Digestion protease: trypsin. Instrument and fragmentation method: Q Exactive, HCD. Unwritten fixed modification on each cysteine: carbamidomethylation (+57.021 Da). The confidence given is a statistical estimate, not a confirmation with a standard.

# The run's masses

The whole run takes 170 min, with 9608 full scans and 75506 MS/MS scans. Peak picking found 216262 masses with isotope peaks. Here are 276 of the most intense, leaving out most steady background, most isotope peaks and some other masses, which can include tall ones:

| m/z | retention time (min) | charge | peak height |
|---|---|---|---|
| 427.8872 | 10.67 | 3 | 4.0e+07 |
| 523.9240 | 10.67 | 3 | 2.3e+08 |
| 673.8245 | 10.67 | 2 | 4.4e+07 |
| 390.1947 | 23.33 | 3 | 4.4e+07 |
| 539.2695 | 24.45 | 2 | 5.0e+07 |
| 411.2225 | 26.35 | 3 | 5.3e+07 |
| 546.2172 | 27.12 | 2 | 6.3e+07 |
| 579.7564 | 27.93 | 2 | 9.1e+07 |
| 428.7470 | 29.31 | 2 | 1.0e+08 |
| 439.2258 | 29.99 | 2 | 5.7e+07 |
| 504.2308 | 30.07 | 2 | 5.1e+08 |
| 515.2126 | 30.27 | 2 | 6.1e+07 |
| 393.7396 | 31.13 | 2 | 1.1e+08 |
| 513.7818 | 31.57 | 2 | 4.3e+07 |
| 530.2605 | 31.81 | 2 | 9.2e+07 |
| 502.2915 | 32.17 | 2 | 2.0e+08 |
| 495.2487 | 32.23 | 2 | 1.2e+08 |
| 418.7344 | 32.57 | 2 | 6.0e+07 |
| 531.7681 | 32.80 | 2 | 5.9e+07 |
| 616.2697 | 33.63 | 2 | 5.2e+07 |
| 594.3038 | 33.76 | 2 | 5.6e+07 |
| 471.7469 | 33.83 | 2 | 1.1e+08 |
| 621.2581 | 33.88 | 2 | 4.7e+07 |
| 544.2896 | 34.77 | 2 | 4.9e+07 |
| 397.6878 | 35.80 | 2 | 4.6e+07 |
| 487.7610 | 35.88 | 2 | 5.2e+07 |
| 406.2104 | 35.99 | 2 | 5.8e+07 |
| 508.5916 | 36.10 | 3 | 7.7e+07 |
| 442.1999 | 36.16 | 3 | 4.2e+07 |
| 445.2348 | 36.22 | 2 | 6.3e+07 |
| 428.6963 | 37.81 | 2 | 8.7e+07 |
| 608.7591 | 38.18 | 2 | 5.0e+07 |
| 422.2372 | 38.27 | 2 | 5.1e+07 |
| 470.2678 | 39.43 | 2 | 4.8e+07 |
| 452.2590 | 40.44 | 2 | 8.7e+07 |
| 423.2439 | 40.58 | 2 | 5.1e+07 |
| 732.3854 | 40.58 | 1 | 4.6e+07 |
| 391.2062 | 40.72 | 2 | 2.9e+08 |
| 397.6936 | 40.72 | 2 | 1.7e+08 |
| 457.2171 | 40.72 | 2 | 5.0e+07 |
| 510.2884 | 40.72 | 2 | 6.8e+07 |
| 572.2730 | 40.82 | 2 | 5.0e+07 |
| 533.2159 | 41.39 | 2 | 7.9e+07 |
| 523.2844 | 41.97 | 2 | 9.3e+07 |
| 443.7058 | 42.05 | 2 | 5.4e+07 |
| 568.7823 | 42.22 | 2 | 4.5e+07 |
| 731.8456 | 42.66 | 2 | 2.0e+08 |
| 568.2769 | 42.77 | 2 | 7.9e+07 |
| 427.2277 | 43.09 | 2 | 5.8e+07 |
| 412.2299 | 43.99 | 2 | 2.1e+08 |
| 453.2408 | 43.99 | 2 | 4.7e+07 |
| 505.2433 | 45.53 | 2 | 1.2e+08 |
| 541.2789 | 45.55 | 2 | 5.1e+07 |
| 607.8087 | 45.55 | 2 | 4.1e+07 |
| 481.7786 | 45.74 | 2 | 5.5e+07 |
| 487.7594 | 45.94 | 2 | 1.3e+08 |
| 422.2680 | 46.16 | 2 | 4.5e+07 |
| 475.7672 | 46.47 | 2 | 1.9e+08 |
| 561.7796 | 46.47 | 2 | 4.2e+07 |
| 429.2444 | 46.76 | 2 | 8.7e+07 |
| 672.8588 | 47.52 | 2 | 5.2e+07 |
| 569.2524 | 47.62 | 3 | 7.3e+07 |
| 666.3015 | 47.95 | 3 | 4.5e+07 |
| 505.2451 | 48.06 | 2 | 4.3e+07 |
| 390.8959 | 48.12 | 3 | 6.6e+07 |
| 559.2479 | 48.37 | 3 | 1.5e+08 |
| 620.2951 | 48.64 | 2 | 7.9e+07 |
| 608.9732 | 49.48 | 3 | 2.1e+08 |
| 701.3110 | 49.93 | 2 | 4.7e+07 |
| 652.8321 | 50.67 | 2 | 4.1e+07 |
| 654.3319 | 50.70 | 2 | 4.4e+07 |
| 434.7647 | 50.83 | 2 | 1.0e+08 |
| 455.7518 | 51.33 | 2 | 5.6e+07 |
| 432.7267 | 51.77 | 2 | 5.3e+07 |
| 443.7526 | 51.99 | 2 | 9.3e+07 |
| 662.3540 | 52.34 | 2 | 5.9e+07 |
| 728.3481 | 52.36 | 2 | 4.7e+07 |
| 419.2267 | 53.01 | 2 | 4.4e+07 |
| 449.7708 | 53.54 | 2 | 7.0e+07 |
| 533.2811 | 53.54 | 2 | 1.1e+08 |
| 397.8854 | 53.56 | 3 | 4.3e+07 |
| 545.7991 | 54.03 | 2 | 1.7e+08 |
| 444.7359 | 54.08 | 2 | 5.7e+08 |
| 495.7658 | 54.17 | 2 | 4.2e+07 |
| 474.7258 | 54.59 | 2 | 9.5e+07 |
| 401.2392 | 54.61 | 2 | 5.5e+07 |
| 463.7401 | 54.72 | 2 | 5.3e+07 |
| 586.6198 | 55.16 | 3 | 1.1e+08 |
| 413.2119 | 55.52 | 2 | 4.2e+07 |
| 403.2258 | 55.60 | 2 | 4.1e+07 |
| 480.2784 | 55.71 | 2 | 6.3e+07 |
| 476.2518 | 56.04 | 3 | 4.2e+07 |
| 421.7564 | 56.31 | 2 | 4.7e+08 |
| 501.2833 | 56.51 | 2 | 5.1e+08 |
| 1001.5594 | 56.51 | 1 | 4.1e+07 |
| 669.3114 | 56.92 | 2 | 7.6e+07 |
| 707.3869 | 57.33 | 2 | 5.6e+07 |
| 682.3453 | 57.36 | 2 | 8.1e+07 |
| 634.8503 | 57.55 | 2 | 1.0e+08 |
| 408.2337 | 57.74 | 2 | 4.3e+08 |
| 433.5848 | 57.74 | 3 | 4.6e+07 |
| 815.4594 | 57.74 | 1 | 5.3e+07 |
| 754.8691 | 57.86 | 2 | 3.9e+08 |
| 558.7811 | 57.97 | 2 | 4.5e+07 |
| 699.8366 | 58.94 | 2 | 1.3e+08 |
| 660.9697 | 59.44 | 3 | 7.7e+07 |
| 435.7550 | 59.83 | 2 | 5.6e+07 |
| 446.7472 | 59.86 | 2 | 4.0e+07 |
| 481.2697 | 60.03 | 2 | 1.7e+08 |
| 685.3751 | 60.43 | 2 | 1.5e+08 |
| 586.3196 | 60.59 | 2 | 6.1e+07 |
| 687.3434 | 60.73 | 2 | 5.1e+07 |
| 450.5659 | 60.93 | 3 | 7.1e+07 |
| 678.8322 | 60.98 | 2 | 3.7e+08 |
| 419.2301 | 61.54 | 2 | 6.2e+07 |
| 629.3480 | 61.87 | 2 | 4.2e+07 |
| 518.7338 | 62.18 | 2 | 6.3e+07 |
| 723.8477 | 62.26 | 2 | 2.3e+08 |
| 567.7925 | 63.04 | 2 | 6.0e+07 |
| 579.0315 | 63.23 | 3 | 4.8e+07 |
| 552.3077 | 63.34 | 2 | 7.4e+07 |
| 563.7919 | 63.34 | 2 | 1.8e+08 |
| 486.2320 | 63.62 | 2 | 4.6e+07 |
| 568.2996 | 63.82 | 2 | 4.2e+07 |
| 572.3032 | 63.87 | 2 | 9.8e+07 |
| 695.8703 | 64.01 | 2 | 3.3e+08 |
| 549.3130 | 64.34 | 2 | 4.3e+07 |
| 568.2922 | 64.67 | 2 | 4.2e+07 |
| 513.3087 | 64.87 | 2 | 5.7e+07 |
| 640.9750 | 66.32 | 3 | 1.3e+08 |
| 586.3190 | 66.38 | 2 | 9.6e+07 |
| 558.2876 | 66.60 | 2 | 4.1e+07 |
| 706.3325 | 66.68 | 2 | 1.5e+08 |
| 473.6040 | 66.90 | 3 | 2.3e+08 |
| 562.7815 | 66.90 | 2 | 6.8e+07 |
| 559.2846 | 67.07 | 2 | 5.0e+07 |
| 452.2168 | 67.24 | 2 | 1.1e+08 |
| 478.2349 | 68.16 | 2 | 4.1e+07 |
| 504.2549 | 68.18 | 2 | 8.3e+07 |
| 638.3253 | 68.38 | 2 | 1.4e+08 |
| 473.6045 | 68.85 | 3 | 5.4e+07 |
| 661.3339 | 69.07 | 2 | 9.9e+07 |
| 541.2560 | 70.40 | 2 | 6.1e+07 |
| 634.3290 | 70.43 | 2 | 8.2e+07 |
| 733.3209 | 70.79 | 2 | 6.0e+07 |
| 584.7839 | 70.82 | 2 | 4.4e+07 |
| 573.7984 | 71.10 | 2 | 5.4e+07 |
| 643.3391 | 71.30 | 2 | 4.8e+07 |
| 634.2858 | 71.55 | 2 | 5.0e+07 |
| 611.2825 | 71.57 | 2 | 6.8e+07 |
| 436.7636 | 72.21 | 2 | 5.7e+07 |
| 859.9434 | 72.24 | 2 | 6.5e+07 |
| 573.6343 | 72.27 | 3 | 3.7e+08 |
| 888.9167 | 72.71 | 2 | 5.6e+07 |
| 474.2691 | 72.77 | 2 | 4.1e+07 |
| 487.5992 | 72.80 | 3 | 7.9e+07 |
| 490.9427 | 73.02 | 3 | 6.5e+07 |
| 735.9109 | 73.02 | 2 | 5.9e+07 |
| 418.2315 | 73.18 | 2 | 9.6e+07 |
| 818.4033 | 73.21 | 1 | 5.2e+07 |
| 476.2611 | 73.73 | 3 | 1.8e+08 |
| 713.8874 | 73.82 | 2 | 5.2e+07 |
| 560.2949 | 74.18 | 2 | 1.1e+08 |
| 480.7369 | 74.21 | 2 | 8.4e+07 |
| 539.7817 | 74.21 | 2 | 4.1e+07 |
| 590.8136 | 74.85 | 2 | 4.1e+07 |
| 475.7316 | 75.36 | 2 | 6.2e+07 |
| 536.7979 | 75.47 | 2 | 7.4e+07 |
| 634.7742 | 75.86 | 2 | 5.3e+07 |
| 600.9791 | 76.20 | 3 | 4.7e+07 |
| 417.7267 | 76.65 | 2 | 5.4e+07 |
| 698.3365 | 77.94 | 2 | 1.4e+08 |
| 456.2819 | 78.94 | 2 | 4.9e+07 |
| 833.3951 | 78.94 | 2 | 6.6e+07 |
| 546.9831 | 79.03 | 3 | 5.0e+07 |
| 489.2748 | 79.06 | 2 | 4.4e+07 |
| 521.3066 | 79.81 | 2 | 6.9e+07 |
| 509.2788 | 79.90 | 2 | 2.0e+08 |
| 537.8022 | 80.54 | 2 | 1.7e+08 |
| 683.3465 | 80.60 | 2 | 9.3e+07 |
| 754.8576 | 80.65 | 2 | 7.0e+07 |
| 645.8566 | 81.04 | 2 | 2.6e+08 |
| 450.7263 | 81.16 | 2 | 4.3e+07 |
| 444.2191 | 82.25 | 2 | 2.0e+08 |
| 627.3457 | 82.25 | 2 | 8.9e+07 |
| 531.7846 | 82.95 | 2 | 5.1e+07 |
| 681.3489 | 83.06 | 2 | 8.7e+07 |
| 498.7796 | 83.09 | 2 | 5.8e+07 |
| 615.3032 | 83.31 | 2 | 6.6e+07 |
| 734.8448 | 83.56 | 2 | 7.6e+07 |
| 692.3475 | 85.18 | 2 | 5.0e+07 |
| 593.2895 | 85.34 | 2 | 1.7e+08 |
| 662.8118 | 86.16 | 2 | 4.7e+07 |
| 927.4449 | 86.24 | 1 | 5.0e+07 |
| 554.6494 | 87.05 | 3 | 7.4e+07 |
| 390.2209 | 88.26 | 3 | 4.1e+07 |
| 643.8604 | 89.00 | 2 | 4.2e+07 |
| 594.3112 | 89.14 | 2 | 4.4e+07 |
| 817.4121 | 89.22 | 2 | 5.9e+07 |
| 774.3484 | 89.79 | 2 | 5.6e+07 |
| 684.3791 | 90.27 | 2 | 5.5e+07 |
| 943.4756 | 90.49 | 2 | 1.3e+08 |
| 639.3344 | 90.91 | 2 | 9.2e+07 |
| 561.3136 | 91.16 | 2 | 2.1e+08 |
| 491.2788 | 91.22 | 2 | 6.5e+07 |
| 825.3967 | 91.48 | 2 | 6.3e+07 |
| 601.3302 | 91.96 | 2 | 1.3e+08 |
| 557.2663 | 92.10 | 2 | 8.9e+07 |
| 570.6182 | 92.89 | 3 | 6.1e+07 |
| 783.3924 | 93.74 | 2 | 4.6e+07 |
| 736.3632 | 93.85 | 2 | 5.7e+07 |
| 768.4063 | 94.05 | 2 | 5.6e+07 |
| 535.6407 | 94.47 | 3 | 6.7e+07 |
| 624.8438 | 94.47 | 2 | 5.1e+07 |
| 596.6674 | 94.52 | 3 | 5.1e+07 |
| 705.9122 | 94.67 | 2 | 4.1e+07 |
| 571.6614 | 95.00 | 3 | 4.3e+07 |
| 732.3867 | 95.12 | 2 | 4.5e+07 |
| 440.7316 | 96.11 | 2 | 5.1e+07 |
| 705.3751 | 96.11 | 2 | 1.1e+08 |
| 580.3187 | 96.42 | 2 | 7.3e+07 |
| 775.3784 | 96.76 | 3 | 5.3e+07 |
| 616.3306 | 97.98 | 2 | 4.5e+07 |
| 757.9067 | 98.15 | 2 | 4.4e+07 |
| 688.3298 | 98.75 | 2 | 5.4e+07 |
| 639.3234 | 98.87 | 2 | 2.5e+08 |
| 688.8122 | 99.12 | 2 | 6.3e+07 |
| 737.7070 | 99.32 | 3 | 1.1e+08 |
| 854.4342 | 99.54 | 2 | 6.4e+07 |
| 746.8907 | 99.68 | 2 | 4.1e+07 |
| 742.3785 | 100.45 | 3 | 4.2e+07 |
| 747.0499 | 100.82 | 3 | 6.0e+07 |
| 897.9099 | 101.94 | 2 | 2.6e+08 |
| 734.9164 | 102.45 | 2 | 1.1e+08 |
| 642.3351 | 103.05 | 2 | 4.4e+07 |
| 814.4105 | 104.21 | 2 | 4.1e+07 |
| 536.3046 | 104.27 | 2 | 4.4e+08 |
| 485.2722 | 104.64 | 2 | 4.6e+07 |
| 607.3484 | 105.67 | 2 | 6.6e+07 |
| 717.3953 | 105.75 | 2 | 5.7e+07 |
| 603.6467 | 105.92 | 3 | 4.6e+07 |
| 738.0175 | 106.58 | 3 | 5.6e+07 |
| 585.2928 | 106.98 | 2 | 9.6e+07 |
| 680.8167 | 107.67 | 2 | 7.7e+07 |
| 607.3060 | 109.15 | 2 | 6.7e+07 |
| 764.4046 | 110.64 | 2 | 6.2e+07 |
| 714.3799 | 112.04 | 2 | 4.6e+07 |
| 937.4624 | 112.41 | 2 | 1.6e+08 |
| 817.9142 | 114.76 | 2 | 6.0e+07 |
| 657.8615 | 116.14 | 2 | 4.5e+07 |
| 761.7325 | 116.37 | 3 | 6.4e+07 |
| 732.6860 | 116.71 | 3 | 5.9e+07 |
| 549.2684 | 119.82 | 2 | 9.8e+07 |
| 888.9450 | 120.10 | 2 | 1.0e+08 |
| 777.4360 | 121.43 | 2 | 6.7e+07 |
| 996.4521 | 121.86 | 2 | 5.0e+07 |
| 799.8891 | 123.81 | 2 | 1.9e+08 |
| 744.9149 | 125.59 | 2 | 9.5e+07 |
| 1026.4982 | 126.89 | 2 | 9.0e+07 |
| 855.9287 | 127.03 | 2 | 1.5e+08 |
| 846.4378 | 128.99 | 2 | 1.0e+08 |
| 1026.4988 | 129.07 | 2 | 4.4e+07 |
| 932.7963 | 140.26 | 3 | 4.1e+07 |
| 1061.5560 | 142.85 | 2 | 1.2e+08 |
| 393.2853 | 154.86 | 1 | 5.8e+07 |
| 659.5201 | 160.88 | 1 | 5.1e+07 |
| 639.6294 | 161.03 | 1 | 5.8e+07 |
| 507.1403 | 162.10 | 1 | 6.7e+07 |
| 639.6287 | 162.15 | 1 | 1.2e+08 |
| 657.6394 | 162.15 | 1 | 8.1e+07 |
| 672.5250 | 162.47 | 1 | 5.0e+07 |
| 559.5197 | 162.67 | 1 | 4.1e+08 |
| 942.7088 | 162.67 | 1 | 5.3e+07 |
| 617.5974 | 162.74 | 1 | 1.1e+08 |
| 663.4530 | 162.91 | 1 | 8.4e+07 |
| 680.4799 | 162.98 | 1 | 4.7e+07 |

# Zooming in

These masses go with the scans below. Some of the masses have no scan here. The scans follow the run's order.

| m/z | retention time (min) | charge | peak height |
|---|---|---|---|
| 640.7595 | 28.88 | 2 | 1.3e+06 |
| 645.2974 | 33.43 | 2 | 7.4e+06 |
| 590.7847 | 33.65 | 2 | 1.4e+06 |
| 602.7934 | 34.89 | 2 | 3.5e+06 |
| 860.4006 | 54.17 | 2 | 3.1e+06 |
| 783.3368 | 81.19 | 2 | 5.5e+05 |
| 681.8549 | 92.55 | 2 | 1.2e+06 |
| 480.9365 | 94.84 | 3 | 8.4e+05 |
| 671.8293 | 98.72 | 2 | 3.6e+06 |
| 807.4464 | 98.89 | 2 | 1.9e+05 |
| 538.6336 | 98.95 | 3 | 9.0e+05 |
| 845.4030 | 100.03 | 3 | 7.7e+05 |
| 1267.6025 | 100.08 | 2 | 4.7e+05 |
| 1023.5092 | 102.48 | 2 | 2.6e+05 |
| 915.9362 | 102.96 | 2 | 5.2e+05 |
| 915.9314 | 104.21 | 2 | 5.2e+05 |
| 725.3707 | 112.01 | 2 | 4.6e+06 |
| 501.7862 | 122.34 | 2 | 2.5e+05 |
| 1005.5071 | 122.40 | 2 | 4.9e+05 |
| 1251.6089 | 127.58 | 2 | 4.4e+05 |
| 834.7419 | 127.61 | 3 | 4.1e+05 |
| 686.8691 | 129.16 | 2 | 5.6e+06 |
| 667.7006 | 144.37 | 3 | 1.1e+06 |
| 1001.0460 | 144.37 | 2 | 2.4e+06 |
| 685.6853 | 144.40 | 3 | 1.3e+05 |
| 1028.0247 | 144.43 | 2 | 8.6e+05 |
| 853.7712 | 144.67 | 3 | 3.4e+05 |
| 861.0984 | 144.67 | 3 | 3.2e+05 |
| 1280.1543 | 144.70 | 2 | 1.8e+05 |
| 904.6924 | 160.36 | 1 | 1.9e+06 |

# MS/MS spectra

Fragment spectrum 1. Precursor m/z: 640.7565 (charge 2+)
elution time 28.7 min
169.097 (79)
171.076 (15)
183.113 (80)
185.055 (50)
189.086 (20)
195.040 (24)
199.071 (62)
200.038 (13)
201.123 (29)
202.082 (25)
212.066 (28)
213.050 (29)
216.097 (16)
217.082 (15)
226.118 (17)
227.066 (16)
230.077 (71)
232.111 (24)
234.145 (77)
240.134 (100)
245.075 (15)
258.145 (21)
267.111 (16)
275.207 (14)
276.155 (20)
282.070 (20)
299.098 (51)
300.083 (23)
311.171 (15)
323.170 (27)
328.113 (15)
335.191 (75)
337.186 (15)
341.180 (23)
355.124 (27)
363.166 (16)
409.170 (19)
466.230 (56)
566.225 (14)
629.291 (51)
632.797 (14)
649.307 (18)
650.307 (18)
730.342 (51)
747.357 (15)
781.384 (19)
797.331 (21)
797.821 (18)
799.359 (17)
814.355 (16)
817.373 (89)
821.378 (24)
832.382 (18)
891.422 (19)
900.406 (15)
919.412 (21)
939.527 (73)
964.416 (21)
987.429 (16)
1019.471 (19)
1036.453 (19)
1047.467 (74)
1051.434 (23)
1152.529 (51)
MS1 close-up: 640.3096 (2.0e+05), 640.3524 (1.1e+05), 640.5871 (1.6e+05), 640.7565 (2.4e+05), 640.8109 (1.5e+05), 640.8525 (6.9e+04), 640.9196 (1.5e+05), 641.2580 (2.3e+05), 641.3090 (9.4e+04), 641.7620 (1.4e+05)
Suggested sequence: DNSM[Oxidation]STYMTSK, probability 90%
Annotated peaks:
817.373,y7
234.145,y2
335.191,y3
230.077,b2
466.230,y4
299.098,b3-H2O
730.342,y6
629.291,y5
213.050,b2-NH3
212.066,b2-H2O
202.082,a2
300.083,b3-NH3
1051.434,y9
964.416,y8
799.359,y7-H2O
900.406,y8-CH4SO

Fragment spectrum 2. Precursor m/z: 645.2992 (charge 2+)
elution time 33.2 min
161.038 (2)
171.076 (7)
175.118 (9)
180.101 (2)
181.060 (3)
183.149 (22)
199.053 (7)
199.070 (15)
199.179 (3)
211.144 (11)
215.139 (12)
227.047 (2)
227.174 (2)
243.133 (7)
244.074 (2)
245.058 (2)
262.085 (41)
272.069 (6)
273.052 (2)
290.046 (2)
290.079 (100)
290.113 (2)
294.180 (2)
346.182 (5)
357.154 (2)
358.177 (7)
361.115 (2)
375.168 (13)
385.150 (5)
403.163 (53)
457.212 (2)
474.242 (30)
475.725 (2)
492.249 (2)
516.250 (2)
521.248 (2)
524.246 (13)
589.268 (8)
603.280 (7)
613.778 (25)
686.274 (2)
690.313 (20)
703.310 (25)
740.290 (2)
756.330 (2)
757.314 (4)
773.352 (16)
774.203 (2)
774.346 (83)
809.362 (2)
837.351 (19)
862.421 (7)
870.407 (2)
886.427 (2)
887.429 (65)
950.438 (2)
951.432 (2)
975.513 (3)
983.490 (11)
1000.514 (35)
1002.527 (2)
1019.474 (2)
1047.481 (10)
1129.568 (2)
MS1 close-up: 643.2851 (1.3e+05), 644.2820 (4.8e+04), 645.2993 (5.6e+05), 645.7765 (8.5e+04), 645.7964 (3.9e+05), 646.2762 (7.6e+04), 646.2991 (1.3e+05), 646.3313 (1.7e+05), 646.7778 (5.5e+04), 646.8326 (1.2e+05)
Suggested sequence: CEIIANDQGNR, probability 99%
Annotated peaks:
290.079,b2
774.346,y7
887.429,y8
403.163,b3
262.085,a2
1000.514,y9
474.242,y4
703.310,y6
375.168,a3
215.139,int(EI-CO)
983.490,y9-NH3
175.118,y1
589.268,y5
243.133,int(EI)
272.069,b2-H2O
346.182,y3
385.150,b3-H2O
757.314,y7-NH3
199.179,int(II-CO)
492.249,y9-NH3 2+
457.212,y4-NH3
516.250,b4
870.407,y8-NH3
227.174,int(II)
756.330,y7-H2O

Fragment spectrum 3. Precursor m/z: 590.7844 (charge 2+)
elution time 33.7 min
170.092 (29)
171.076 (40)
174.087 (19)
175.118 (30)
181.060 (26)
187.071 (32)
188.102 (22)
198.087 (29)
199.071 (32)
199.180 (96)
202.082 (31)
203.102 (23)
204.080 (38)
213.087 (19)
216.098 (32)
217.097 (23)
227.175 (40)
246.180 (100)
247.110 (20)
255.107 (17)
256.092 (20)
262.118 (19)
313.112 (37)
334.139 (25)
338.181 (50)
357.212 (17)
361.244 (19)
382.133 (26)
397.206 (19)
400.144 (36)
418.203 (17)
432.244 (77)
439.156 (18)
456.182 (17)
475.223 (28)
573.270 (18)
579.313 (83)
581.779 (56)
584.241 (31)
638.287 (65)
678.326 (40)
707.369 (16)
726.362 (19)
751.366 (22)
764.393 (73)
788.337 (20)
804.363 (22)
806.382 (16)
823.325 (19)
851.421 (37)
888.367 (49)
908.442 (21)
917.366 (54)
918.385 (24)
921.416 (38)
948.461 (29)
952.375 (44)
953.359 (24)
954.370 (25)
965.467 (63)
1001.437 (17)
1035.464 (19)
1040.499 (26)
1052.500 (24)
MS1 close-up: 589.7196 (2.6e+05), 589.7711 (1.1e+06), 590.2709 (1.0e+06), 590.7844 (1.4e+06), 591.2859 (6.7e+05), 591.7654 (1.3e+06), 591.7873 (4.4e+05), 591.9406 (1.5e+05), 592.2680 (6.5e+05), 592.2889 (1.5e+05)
Suggested sequence: QSGGSGQFGKID, probability 99%
Annotated peaks:
579.313,y5
432.244,y4
764.393,y7
965.467,y10
581.779,precursor-H2O 2+
313.112,b4-NH3
851.421,y8
400.144,b5-NH3
199.071,b2-NH3
216.098,b2
584.241,b7-H2O
202.082,int(SGG)
198.087,b2-H2O
1052.500,y11
188.102,a2
908.442,y9
788.337,b9-H2O
256.092,b3-NH3
1035.464,y11-NH3
255.107,b3-H2O
357.212,y3-H2O
456.182,b6-H2O
707.369,y6

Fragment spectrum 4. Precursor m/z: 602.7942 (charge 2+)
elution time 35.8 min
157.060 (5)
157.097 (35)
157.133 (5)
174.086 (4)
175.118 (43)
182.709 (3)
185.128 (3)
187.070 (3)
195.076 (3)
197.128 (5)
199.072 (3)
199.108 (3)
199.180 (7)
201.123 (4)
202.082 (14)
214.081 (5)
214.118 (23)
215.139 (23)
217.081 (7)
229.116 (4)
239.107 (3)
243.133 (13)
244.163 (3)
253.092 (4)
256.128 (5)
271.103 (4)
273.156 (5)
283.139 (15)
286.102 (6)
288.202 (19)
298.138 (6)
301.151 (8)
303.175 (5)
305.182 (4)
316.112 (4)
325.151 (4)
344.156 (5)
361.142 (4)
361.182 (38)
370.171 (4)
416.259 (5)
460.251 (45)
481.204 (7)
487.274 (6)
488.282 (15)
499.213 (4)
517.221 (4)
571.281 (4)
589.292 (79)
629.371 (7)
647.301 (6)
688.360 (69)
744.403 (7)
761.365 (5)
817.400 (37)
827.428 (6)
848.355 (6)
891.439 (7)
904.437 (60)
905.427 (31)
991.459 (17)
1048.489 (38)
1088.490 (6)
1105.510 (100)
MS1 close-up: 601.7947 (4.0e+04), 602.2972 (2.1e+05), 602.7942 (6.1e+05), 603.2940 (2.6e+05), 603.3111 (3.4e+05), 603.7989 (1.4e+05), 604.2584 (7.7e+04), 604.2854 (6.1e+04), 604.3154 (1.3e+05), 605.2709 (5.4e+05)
Suggested sequence: VGGSSEVEVGER, probability 99%
Annotated peaks:
1105.510,y11
589.292,y5
688.360,y6
904.437,y8
460.251,y4
175.118,y1
1048.489,y10
361.182,y3
817.400,y7
157.097,b2
214.118,b3
991.459,y9
283.139,b4-H2O
202.082,int(GGS)
301.151,b4
217.081,int(SE)
1088.490,y11-NH3
344.156,y3-NH3
273.156,a4
370.171,b5-H2O
201.123,int(EV-CO)
499.213,b6-H2O
517.221,b6
229.116,int(EV)
571.281,y5-H2O
187.070,int(GE)
199.072,int(SE-H2O)

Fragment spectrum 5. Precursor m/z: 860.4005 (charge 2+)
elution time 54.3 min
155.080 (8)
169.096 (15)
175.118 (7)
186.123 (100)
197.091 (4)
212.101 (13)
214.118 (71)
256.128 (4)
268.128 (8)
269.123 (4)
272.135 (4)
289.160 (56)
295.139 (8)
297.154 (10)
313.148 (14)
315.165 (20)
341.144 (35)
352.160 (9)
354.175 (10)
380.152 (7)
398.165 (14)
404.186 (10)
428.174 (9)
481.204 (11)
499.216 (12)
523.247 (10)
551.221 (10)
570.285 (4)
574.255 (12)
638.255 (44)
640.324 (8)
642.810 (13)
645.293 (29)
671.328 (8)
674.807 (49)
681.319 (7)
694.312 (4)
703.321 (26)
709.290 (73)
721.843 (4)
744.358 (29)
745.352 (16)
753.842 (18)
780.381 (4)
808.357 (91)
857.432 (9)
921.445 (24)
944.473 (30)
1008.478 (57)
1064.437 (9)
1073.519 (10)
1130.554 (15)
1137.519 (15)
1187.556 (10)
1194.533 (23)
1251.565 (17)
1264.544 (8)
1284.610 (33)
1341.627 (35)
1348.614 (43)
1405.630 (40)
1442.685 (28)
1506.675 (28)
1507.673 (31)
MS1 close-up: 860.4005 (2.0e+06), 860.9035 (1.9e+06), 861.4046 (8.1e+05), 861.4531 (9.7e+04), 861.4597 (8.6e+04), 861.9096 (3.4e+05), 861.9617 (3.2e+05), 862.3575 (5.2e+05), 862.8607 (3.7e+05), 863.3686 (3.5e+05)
Suggested sequence: not identified

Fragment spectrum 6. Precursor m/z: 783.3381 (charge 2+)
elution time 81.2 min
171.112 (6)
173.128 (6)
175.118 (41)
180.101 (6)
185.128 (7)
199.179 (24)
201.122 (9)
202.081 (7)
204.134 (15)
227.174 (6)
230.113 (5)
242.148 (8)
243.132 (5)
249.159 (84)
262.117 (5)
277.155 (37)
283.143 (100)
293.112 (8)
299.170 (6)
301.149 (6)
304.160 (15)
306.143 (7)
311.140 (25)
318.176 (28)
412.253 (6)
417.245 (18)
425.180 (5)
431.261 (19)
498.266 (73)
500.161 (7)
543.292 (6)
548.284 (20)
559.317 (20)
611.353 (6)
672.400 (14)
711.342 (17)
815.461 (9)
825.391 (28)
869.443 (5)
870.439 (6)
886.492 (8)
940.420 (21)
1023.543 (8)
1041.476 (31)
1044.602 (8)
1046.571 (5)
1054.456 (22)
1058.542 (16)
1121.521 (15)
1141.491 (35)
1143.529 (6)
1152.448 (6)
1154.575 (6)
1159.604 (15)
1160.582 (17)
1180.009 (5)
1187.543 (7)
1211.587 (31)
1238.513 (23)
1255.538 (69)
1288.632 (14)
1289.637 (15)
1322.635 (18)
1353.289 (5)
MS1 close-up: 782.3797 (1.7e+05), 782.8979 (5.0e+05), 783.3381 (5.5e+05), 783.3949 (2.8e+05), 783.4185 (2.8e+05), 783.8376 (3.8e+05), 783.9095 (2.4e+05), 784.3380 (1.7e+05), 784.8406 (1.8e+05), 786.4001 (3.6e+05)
Suggested sequence: no confident match

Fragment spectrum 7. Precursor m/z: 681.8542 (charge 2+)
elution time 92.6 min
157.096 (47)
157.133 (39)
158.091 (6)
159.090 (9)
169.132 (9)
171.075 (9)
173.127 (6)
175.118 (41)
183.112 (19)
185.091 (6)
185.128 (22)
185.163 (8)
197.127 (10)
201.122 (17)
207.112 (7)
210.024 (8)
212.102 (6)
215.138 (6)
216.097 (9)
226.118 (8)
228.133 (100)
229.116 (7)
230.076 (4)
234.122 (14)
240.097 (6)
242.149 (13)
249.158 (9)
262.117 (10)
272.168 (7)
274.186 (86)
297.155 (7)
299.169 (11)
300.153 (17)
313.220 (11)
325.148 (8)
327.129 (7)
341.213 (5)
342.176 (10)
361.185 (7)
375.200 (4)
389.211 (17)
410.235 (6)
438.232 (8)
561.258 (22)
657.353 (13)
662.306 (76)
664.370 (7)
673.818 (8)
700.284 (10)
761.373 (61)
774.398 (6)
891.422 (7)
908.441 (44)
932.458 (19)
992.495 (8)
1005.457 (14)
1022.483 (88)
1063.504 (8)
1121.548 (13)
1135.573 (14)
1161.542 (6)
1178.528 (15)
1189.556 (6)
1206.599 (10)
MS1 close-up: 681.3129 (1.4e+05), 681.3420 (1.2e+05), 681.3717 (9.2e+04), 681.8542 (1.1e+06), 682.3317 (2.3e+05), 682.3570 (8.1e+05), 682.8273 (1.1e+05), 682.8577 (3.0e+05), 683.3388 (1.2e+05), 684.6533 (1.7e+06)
Suggested sequence: GVAINFVTGDDVR, probability 99%
Annotated peaks:
228.133,b3
1022.483,y9
274.186,y2
662.306,y6
761.373,y7
157.096,b2
908.441,y8
175.118,y1
157.133,int(AI-CO)
561.258,y5
185.128,int(AI)
183.112,int(VT-H2O)
201.122,int(VT)
389.211,y3
1135.573,y10
1005.457,y9-NH3
234.122,int(NF-CO)
313.220,a4
299.169,int(AIN)
262.117,int(NF)
1206.599,y11
438.232,b5-NH3
891.422,y8-NH3
361.185,int(NFV)
173.127,int(VT-CO)
158.091,y1-NH3
341.213,b4
375.200,int(INF)

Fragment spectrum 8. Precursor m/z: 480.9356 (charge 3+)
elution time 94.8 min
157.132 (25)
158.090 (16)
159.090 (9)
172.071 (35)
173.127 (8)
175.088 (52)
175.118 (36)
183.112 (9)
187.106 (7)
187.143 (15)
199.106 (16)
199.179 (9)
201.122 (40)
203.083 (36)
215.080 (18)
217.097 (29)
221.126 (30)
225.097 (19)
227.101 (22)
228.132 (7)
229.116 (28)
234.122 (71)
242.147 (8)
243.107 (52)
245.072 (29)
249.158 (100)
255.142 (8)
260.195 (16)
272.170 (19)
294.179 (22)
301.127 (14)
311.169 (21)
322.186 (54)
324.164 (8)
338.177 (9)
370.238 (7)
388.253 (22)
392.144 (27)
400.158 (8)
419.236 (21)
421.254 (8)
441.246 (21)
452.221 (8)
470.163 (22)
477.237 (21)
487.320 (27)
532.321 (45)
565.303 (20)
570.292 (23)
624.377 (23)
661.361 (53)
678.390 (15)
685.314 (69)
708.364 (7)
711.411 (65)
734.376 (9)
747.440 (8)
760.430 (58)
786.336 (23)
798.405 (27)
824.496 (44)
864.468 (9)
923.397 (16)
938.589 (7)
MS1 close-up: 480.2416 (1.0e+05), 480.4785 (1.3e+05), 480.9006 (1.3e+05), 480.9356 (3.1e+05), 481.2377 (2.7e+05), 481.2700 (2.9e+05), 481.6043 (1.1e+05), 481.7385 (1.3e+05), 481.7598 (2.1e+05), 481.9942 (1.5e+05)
Suggested sequence: NFGNALISHVQLK, probability 99%
Annotated peaks:
234.122,a2
711.411,y6
824.496,y7
487.320,y4
624.377,y5
388.253,y3
260.195,y2
301.127,b3-H2O

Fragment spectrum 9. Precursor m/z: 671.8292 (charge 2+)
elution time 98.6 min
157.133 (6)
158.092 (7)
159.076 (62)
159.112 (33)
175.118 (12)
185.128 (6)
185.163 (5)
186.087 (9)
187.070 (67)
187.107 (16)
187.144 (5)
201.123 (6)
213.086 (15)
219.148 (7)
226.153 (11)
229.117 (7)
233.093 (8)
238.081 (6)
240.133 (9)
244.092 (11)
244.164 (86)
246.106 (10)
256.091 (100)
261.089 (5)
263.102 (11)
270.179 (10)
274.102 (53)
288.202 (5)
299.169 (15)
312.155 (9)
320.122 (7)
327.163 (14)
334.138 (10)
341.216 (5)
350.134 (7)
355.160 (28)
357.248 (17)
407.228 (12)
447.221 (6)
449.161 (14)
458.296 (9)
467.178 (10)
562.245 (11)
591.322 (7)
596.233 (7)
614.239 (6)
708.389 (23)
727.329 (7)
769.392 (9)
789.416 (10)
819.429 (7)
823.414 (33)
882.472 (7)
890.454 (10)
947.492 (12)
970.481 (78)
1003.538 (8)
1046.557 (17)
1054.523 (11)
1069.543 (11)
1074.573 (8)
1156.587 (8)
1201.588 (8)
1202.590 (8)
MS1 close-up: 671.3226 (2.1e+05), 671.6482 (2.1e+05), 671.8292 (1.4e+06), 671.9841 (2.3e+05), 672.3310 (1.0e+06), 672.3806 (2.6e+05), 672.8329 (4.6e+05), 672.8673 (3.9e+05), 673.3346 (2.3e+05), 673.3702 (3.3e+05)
Suggested sequence: DASVFDSYTLPK, probability 99%
Annotated peaks:
256.091,b3-H2O
244.164,y2
970.481,y8
187.070,b2
159.076,a2
274.102,b3
159.112,int(SV-CO)
823.414,y7
355.160,b4-H2O
708.389,y6
357.248,y3
187.107,int(SV)
226.153,y2-H2O
263.102,int(FD)
1069.543,y9
467.178,int(DSYT)
246.106,a3
458.296,y4
1156.587,y10
350.134,int(FDS)

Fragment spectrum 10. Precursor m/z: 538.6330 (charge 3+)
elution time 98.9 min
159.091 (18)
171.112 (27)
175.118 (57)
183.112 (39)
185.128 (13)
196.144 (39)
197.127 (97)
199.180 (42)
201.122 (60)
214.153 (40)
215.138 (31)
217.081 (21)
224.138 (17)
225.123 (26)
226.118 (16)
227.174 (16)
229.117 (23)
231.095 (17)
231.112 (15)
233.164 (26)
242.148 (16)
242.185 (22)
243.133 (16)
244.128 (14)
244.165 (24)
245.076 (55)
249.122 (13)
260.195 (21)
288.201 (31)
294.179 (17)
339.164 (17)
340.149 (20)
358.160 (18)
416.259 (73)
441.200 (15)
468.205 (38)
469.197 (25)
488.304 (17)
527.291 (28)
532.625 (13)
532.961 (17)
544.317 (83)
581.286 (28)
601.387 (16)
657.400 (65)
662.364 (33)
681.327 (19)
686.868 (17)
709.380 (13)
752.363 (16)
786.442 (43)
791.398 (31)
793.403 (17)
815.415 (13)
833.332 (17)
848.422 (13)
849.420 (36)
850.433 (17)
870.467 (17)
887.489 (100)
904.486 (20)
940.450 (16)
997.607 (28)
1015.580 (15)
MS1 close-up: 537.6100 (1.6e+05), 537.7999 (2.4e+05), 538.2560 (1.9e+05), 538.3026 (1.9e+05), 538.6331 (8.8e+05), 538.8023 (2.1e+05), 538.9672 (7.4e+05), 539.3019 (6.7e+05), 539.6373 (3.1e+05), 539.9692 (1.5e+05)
Suggested sequence: QLDELKTELQQLR, probability 99%
Annotated peaks:
887.489,y7
544.317,y4
416.259,y3
657.400,y5
201.122,int(LD-CO)
175.118,y1
245.076,int(DE)
786.442,y6
214.153,a2
468.205,b4-H2O
288.201,y2
215.138,int(EL-CO)
581.286,b5-H2O
527.291,y4-NH3
225.123,b2-NH3
229.117,int(LD)
242.185,int(LK)
217.081,int(DE-CO)
340.149,b3-NH3
358.160,int(LDE)
224.138,b2-H2O
231.095,int(TE)
339.164,b3-H2O
686.868,y11 2+
870.467,y7-NH3
532.961,precursor-H2O 3+ M+1
940.450,b8-NH3
242.148,b2
243.133,int(EL)
1015.580,y8
532.625,precursor-H2O 3+
709.380,b6-H2O

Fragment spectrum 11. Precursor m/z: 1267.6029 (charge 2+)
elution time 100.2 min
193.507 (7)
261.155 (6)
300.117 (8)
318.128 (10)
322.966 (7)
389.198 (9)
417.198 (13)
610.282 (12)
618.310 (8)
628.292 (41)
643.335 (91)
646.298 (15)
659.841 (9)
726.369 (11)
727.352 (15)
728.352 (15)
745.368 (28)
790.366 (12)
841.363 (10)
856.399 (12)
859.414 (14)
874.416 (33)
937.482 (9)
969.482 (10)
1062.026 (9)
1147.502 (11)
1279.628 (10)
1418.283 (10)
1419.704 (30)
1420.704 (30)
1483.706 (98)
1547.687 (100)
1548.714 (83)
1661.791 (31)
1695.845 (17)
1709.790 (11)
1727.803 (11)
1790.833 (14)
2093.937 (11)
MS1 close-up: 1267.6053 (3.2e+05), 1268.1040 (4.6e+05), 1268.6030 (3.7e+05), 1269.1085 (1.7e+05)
Suggested sequence: TTDVTGAVELPEGVEM[Oxidation]VM[Oxidation]PGDNLK, probability 90%
Annotated peaks:
1547.687,y14
1483.706,y14-CH4SO
643.335,y6
628.292,b7-H2O
874.416,b9
745.368,b8
646.298,b7
727.352,b8-H2O
417.198,b4
790.366,y7
856.399,b9-H2O
726.369,y7-CH4SO
1147.502,y10-H2O
969.482,b10-H2O
318.128,b3
389.198,a4
300.117,b3-H2O

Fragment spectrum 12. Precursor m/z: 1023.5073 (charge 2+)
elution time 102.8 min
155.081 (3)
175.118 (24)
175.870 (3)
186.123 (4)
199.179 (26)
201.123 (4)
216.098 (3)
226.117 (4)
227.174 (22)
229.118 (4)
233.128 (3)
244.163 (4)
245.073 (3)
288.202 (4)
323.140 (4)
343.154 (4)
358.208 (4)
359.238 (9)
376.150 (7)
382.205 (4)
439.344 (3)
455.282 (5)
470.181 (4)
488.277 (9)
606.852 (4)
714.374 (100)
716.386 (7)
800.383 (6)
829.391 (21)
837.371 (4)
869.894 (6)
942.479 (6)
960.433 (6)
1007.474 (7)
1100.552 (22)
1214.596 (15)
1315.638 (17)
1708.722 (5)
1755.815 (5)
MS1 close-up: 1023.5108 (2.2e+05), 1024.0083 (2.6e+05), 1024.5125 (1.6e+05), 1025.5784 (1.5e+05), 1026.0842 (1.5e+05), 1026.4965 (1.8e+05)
Suggested sequence: LIIDM[Oxidation]ETNGTLDPEEAIR, probability 99%
Annotated peaks:
714.374,y6
199.179,a2
175.118,y1
227.174,b2
1100.552,y10
829.391,y7
1315.638,y12
1214.596,y11
359.238,y3
488.277,y4
376.150,int(IDM[Oxidation])
942.479,y8
1755.815,y16-CH4SO
455.282,b4
229.118,int(ID)
288.202,y2
201.123,int(ID-CO)
216.098,int(TN)

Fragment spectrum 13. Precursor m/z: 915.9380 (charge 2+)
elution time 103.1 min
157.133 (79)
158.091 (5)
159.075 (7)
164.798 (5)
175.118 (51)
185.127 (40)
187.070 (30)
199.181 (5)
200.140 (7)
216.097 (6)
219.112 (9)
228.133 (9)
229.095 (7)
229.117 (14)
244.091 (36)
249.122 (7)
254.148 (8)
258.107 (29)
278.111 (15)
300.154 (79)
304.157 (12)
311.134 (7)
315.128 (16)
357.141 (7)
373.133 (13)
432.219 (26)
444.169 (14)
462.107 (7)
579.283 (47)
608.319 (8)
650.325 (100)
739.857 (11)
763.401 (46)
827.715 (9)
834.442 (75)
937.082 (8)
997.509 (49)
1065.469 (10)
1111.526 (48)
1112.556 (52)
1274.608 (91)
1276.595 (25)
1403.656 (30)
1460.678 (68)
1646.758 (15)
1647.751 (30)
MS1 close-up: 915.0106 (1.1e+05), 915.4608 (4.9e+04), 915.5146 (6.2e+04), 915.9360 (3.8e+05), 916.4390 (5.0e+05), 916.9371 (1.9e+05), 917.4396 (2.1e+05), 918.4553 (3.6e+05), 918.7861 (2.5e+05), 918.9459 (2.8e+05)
Suggested sequence: AIDAGEYNYAIAFQER, probability 99%
Annotated peaks:
650.325,y5
1274.608,y10
300.154,b3
157.133,a2
834.442,y7
1460.678,y12
175.118,y1
997.509,y8
1111.526,y9
579.283,y4
763.401,y6
185.127,b2
244.091,int(DAG)
1403.656,y11
187.070,int(DA)
258.107,int(QE)
432.219,y3
278.111,int(YN)
1646.758,y14
229.117,int(ID)
373.133,int(DAGE)
304.157,y2
219.112,int(AF)
159.075,int(DA-CO)
158.091,y1-NH3

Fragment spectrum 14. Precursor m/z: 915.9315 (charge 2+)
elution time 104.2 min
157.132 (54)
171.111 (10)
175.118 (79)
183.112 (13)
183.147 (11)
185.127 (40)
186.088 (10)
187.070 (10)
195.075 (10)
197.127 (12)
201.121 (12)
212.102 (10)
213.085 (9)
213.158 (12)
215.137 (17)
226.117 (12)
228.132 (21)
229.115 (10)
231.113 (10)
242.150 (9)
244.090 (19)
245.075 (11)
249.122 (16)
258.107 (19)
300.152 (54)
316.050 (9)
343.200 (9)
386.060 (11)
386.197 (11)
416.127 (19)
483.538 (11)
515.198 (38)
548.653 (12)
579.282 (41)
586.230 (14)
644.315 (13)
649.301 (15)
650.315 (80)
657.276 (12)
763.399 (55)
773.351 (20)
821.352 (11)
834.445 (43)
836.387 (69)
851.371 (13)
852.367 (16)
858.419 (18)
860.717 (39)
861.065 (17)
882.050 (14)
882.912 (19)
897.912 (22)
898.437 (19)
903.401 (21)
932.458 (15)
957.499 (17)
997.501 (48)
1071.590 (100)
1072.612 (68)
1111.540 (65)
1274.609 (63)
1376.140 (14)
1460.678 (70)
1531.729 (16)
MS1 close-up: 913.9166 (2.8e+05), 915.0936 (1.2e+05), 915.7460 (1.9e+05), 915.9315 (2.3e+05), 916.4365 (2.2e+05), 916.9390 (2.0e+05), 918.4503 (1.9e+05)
Same precursor as scan 13. Recurring here: that scan's y4, y5, y6, y7, y8, y9, y10 and y12.
Suggested sequence: AIDAGEYNYAIAFQER, probability 90%
Annotated peaks:
650.315,y5
175.118,y1
1460.678,y12
1111.540,y9
1274.609,y10
763.399,y6
300.152,b3
157.132,a2
997.501,y8
834.445,y7
579.282,y4
185.127,b2
258.107,int(QE)
244.090,int(DAG)
1531.729,y13
201.121,int(ID-CO)
229.115,int(ID)
187.070,int(DA)

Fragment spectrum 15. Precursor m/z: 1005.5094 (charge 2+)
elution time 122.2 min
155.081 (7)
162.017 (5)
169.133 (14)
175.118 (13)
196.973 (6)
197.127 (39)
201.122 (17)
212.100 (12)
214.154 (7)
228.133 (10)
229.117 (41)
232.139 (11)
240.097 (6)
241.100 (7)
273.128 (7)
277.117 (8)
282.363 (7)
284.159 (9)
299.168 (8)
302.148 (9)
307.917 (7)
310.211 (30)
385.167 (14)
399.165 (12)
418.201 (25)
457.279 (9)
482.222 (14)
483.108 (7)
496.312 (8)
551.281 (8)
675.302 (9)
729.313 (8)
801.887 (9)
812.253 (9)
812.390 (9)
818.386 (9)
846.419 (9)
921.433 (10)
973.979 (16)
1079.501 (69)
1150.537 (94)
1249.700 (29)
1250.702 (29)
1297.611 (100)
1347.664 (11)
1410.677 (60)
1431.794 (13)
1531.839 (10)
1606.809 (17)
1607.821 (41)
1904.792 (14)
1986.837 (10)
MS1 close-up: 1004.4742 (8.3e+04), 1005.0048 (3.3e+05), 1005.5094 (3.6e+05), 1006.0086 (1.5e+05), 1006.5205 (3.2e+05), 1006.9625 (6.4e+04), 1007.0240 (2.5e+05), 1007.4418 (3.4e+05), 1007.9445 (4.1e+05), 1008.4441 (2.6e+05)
Suggested sequence: VKSSPTLFAGTFVQEGEGR, probability 90%
Annotated peaks:
1297.611,y12
1150.537,y11
1079.501,y10
1410.677,y13
418.201,y4
175.118,y1
232.139,y2
921.433,y8
228.133,int(VQ)
675.302,y6

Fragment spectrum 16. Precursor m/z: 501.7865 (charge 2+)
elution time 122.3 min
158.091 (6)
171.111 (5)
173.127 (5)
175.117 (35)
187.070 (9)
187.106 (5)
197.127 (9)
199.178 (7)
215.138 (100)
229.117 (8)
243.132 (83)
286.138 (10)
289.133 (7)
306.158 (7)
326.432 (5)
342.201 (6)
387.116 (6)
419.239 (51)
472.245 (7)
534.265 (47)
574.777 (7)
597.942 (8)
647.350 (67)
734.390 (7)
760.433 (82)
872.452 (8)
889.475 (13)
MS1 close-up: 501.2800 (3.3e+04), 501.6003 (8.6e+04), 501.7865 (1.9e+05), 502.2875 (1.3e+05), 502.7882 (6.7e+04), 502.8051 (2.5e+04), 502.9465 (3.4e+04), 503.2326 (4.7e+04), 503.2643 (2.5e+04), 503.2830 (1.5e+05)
Suggested sequence: LEILDIMR, probability 99%
Annotated peaks:
215.138,a2
243.132,b2
760.433,y6
647.350,y5
419.239,y3
534.265,y4
175.117,y1
889.475,y7
229.117,int(LD)
872.452,y7-NH3
289.133,y2-NH3
306.158,y2
158.091,y1-NH3
342.201,int(ILD)

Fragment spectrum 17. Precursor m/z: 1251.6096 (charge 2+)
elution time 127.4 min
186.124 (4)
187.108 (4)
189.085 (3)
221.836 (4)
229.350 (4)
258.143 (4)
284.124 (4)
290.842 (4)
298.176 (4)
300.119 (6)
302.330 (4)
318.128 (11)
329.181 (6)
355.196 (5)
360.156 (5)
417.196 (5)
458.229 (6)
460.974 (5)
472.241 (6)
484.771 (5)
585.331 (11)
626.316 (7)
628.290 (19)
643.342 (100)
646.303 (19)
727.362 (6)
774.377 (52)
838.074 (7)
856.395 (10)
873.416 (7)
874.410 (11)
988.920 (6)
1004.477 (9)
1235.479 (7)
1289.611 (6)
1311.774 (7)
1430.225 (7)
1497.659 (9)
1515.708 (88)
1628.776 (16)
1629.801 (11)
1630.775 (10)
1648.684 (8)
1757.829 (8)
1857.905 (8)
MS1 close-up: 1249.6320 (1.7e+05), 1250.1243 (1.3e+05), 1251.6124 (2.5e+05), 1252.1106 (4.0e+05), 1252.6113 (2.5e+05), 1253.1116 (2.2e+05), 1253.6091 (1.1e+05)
Compared with scan 11, the neutral mass is about 31.99 Da lighter. Shared peaks include that scan's b3, b4, b7, b9 and y6. Moved by the same mass: scan 11's y14 to 1515.708.
Suggested sequence: TTDVTGAVELPEGVEMVMPGDNLK, probability 90%
Annotated peaks:
643.342,y6
1515.708,y14
774.377,y7
646.303,b7
628.290,b7-H2O
1628.776,y15
874.410,b9
318.128,b3
856.395,b9-H2O
1004.477,y9
1757.829,y16
626.316,y6-NH3
1289.611,y12
329.181,int(VTGA)
472.241,y4-NH3
727.362,b8-H2O
300.119,b3-H2O
360.156,int(VEM)
417.196,b4
284.124,int(PEG)
258.143,int(VTG)

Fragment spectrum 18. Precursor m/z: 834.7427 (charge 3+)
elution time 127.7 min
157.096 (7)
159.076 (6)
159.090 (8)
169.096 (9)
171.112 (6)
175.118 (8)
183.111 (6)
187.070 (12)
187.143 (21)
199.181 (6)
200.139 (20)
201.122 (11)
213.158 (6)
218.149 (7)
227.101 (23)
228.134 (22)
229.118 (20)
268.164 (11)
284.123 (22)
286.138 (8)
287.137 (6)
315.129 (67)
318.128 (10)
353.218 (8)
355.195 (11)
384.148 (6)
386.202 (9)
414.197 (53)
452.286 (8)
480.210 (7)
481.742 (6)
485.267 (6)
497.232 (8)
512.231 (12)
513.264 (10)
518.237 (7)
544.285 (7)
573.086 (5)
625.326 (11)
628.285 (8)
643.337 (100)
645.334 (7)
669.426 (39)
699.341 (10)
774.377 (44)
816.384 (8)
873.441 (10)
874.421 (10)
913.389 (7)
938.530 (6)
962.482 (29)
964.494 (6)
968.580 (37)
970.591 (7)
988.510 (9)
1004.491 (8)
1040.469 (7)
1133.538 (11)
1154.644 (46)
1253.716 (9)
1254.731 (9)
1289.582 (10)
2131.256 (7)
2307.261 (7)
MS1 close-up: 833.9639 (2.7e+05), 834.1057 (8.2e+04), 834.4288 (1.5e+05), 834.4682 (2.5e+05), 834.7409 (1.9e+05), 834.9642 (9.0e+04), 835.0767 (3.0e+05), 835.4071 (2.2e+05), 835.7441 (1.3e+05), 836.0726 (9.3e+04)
The same neutral mass as scan 17, at another charge and at about the same time. Shared peaks include that scan's b3, b9, y6, y7 and y9.
Suggested sequence: TTDVTGAVELPEGVEMVMPGDNLK, probability 90%
Annotated peaks:
643.337,y6
774.377,y7
284.123,int(PEG)
228.134,int(GAV)
512.231,int(PEGVE)
1133.538,y10
625.326,y6-H2O
874.421,b9
873.441,y8
318.128,b3
497.232,int(PGDNL)
286.138,int(EGV)
1004.491,y9
628.285,b7-H2O
518.237,b5
964.494,y18 2+
384.148,int(PGDN)

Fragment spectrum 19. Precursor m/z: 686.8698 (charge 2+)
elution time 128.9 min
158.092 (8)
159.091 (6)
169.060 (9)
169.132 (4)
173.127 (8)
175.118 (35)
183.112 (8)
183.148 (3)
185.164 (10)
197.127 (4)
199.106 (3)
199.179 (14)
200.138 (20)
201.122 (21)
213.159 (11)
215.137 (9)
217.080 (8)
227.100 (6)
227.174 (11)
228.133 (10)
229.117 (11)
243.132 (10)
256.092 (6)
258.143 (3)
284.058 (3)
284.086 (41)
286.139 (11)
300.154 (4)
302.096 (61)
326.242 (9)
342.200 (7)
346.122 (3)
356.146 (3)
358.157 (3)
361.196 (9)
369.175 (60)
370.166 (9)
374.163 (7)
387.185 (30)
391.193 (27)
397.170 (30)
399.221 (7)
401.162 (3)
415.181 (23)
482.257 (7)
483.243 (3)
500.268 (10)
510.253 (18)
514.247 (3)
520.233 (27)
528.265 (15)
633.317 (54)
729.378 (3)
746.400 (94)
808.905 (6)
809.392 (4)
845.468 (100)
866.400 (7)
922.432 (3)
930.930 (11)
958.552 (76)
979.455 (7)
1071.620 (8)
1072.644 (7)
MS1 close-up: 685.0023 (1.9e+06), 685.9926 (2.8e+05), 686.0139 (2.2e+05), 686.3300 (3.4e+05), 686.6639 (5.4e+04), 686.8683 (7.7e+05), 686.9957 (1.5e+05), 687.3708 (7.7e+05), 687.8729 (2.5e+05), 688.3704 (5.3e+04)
Suggested sequence: EGDILVLLESER, probability 50%; else EGDILVLIESER, probability 50%
Annotated peaks, assuming the first:
845.468,y7
746.400,y6
958.552,y8
302.096,b3
633.317,y5
284.086,b3-H2O
175.118,y1
397.170,b4-H2O
387.185,a4
520.233,y4
391.193,y3
415.181,b4
201.122,int(DI-CO)
510.253,b5-H2O
528.265,b5
199.179,int(IL-CO)
213.159,int(LV)
227.174,int(IL)
286.139,int(GDI)
229.117,int(DI)
500.268,a5
243.132,int(LE)
185.164,int(LV-CO)
326.242,int(ILV)
169.060,b2-H2O
215.137,int(LE-CO)
158.092,y1-NH3
217.080,int(ES)
399.221,int(GDIL)
342.200,int(DIL)
374.163,y3-NH3
346.122,int(ESE)
729.378,y6-NH3

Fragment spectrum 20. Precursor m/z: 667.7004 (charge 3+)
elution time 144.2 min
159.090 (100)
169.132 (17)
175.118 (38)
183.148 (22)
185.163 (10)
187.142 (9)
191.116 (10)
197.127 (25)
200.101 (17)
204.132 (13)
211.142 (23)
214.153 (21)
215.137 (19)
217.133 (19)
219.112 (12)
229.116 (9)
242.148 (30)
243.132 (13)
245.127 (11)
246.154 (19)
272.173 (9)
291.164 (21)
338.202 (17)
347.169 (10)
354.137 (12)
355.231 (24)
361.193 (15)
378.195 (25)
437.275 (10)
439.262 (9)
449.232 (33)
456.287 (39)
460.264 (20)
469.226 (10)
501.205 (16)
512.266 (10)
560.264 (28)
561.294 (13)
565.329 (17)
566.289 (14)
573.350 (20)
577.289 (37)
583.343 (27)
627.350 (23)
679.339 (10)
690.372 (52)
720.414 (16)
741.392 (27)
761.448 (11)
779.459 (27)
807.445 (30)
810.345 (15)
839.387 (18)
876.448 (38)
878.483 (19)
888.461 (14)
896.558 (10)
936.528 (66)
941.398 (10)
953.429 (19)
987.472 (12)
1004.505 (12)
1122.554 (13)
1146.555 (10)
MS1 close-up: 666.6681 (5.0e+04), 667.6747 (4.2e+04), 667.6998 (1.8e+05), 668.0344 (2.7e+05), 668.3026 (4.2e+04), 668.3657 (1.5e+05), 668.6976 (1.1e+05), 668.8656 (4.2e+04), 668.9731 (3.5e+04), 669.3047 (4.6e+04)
Suggested sequence: QILVEPVFAQWIQASSGK, probability 99%
Annotated peaks:
159.090,immonium W
690.372,y7
876.448,y8
577.289,y6
449.232,y5
242.148,b2
560.264,y6-NH3
583.343,b5
779.459,b7
378.195,y4
197.127,int(PV)
355.231,b3
291.164,y3
214.153,a2
169.132,int(PV-CO)
200.101,int(AQ)
338.202,b3-NH3
565.329,b5-H2O
204.132,y2
219.112,int(FA)
1004.505,y9
987.472,y9-NH3
761.448,b7-H2O
347.169,int(FAQ)
437.275,b4-NH3
191.116,int(FA-CO)
229.116,int(VE)

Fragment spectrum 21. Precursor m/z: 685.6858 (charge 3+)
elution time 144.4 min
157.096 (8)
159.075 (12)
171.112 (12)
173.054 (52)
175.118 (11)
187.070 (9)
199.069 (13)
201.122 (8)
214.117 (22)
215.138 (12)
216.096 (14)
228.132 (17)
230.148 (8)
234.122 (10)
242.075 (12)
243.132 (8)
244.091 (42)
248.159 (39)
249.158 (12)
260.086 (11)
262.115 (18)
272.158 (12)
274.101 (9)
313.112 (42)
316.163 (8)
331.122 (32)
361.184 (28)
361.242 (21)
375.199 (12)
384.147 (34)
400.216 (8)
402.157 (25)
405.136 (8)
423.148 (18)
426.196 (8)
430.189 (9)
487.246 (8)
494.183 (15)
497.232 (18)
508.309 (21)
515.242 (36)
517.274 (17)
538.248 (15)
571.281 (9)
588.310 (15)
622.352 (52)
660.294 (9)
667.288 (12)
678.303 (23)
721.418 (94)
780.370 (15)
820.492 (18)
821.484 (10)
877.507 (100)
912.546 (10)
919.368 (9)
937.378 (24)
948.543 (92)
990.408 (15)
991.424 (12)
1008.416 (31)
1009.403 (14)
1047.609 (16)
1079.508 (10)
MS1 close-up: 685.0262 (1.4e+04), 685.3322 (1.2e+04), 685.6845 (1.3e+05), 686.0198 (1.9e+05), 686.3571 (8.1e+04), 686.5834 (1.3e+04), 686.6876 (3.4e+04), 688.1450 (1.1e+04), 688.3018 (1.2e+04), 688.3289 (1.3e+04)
Suggested sequence: DGASALYGSDAVAGVVNFITK, probability 99%
Annotated peaks:
877.507,y8
721.418,y6
948.543,y9
622.352,y5
173.054,b2
244.091,b3
313.112,b4-H2O
248.159,y2
515.242,b6
384.147,b5-H2O
331.122,b4
1008.416,b11
361.184,int(VNF)
402.157,b5
937.378,b10
678.303,b7
214.117,int(VN)
361.242,y3
508.309,y4
820.492,y7
423.148,int(YGSD)
262.115,int(NF)
497.232,b6-H2O
228.132,int(VAG)
1047.609,y10
990.408,b11-H2O
216.096,a3
272.158,int(SAL)
215.138,int(IT)
171.112,int(AV)
242.075,int(GSD-H2O)
159.075,int(AS)
375.199,int(NFI)
260.086,int(GSD)
234.122,int(NF-CO)
919.368,b10-H2O
187.070,int(DA)
274.101,int(SDA)
660.294,b7-H2O
230.148,y2-H2O
157.096,int(GV)
487.246,a6

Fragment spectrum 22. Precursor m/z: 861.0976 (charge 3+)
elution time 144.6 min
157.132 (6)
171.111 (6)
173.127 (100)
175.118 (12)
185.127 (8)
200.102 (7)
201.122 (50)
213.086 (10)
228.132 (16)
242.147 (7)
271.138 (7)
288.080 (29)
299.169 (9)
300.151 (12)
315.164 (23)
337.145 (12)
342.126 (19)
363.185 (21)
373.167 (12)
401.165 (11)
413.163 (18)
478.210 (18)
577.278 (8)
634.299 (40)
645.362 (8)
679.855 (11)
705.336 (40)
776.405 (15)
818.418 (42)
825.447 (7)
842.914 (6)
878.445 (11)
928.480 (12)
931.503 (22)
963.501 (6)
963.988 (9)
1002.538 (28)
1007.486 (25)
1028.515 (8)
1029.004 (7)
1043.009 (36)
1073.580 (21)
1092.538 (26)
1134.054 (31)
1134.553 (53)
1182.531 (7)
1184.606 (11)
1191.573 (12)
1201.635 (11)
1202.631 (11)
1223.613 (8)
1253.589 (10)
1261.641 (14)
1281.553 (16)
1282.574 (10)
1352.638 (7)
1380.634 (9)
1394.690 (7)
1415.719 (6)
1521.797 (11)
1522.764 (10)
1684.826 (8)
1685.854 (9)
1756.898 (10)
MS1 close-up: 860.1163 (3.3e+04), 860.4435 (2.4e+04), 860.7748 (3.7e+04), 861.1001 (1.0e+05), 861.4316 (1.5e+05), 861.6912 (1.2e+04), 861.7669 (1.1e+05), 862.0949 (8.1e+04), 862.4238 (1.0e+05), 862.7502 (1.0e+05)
Suggested sequence: unknown

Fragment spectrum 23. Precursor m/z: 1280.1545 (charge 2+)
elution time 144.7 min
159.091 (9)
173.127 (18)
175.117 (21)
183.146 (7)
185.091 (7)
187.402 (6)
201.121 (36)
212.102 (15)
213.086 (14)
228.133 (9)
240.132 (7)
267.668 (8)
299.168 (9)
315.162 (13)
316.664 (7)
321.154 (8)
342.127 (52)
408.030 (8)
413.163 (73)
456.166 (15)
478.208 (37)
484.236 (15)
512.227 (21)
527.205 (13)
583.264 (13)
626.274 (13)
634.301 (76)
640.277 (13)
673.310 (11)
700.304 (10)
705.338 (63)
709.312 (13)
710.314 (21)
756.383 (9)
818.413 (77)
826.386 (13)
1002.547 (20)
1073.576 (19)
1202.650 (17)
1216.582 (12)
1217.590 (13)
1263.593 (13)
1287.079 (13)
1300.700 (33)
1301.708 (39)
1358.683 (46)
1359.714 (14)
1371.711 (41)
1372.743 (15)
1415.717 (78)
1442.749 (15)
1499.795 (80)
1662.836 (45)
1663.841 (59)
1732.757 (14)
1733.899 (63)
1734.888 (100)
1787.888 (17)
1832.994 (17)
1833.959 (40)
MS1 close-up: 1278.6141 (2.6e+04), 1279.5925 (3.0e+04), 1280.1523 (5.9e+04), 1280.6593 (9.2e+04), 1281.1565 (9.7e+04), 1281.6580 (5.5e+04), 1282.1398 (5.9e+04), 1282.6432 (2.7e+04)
Suggested sequence: SINPDEAVAYGAAVQAAILAGVDSEK, probability 99%
Annotated peaks:
1734.888,y18 M+1
1499.795,y16
818.413,y8
634.301,y6
413.163,int(PDEA)
1733.899,y18
705.338,y7
1663.841,y17 M+1
342.127,int(PDE)
1662.836,y17
1371.711,y14
1301.708,y13 M+1
478.208,y4
201.121,b2
1300.700,y13
1002.547,y10
1073.576,y11
173.127,a2
1832.994,y19
456.166,int(NPDE)
1442.749,y15
315.162,b3
826.386,b8
583.264,int(PDEAVA)
709.312,b7-H2O
299.168,int(AVQ)
228.133,int(AGV)

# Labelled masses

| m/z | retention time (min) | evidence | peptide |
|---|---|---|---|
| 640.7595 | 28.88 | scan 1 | DNSM[Oxidation]STYMTSK |
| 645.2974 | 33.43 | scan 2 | CEIIANDQGNR |
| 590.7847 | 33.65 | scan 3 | QSGGSGQFGKID |
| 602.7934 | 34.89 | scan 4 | VGGSSEVEVGER |
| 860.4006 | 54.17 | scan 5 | unlabelled |
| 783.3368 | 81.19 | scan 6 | unlabelled |
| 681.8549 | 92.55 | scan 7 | GVAINFVTGDDVR |
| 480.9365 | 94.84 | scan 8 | NFGNALISHVQLK |
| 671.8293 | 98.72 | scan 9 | DASVFDSYTLPK |
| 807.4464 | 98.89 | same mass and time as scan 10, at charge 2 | QLDELKTELQQLR |
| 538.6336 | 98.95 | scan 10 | QLDELKTELQQLR |
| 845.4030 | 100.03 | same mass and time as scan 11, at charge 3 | TTDVTGAVELPEGVEM[Oxidation]VM[Oxidation]PGDNLK |
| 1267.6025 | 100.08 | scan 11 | TTDVTGAVELPEGVEM[Oxidation]VM[Oxidation]PGDNLK |
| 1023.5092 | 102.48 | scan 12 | LIIDM[Oxidation]ETNGTLDPEEAIR |
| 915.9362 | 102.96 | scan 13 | AIDAGEYNYAIAFQER |
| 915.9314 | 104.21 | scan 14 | AIDAGEYNYAIAFQER |
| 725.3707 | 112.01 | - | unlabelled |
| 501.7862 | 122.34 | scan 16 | LEILDIMR |
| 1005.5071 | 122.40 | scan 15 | VKSSPTLFAGTFVQEGEGR |
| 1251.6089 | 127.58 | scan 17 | TTDVTGAVELPEGVEMVMPGDNLK |
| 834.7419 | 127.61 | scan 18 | TTDVTGAVELPEGVEMVMPGDNLK |
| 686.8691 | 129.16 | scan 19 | EGDILVLLESER (I or L uncertain) |
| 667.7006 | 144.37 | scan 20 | QILVEPVFAQWIQASSGK |
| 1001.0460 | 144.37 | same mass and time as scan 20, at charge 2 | QILVEPVFAQWIQASSGK |
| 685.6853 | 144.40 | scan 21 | DGASALYGSDAVAGVVNFITK |
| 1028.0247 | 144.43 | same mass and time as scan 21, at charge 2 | DGASALYGSDAVAGVVNFITK |
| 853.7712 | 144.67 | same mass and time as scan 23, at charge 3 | SINPDEAVAYGAAVQAAILAGVDSEK |
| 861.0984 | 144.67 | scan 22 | unlabelled |
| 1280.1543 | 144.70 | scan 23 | SINPDEAVAYGAAVQAAILAGVDSEK |
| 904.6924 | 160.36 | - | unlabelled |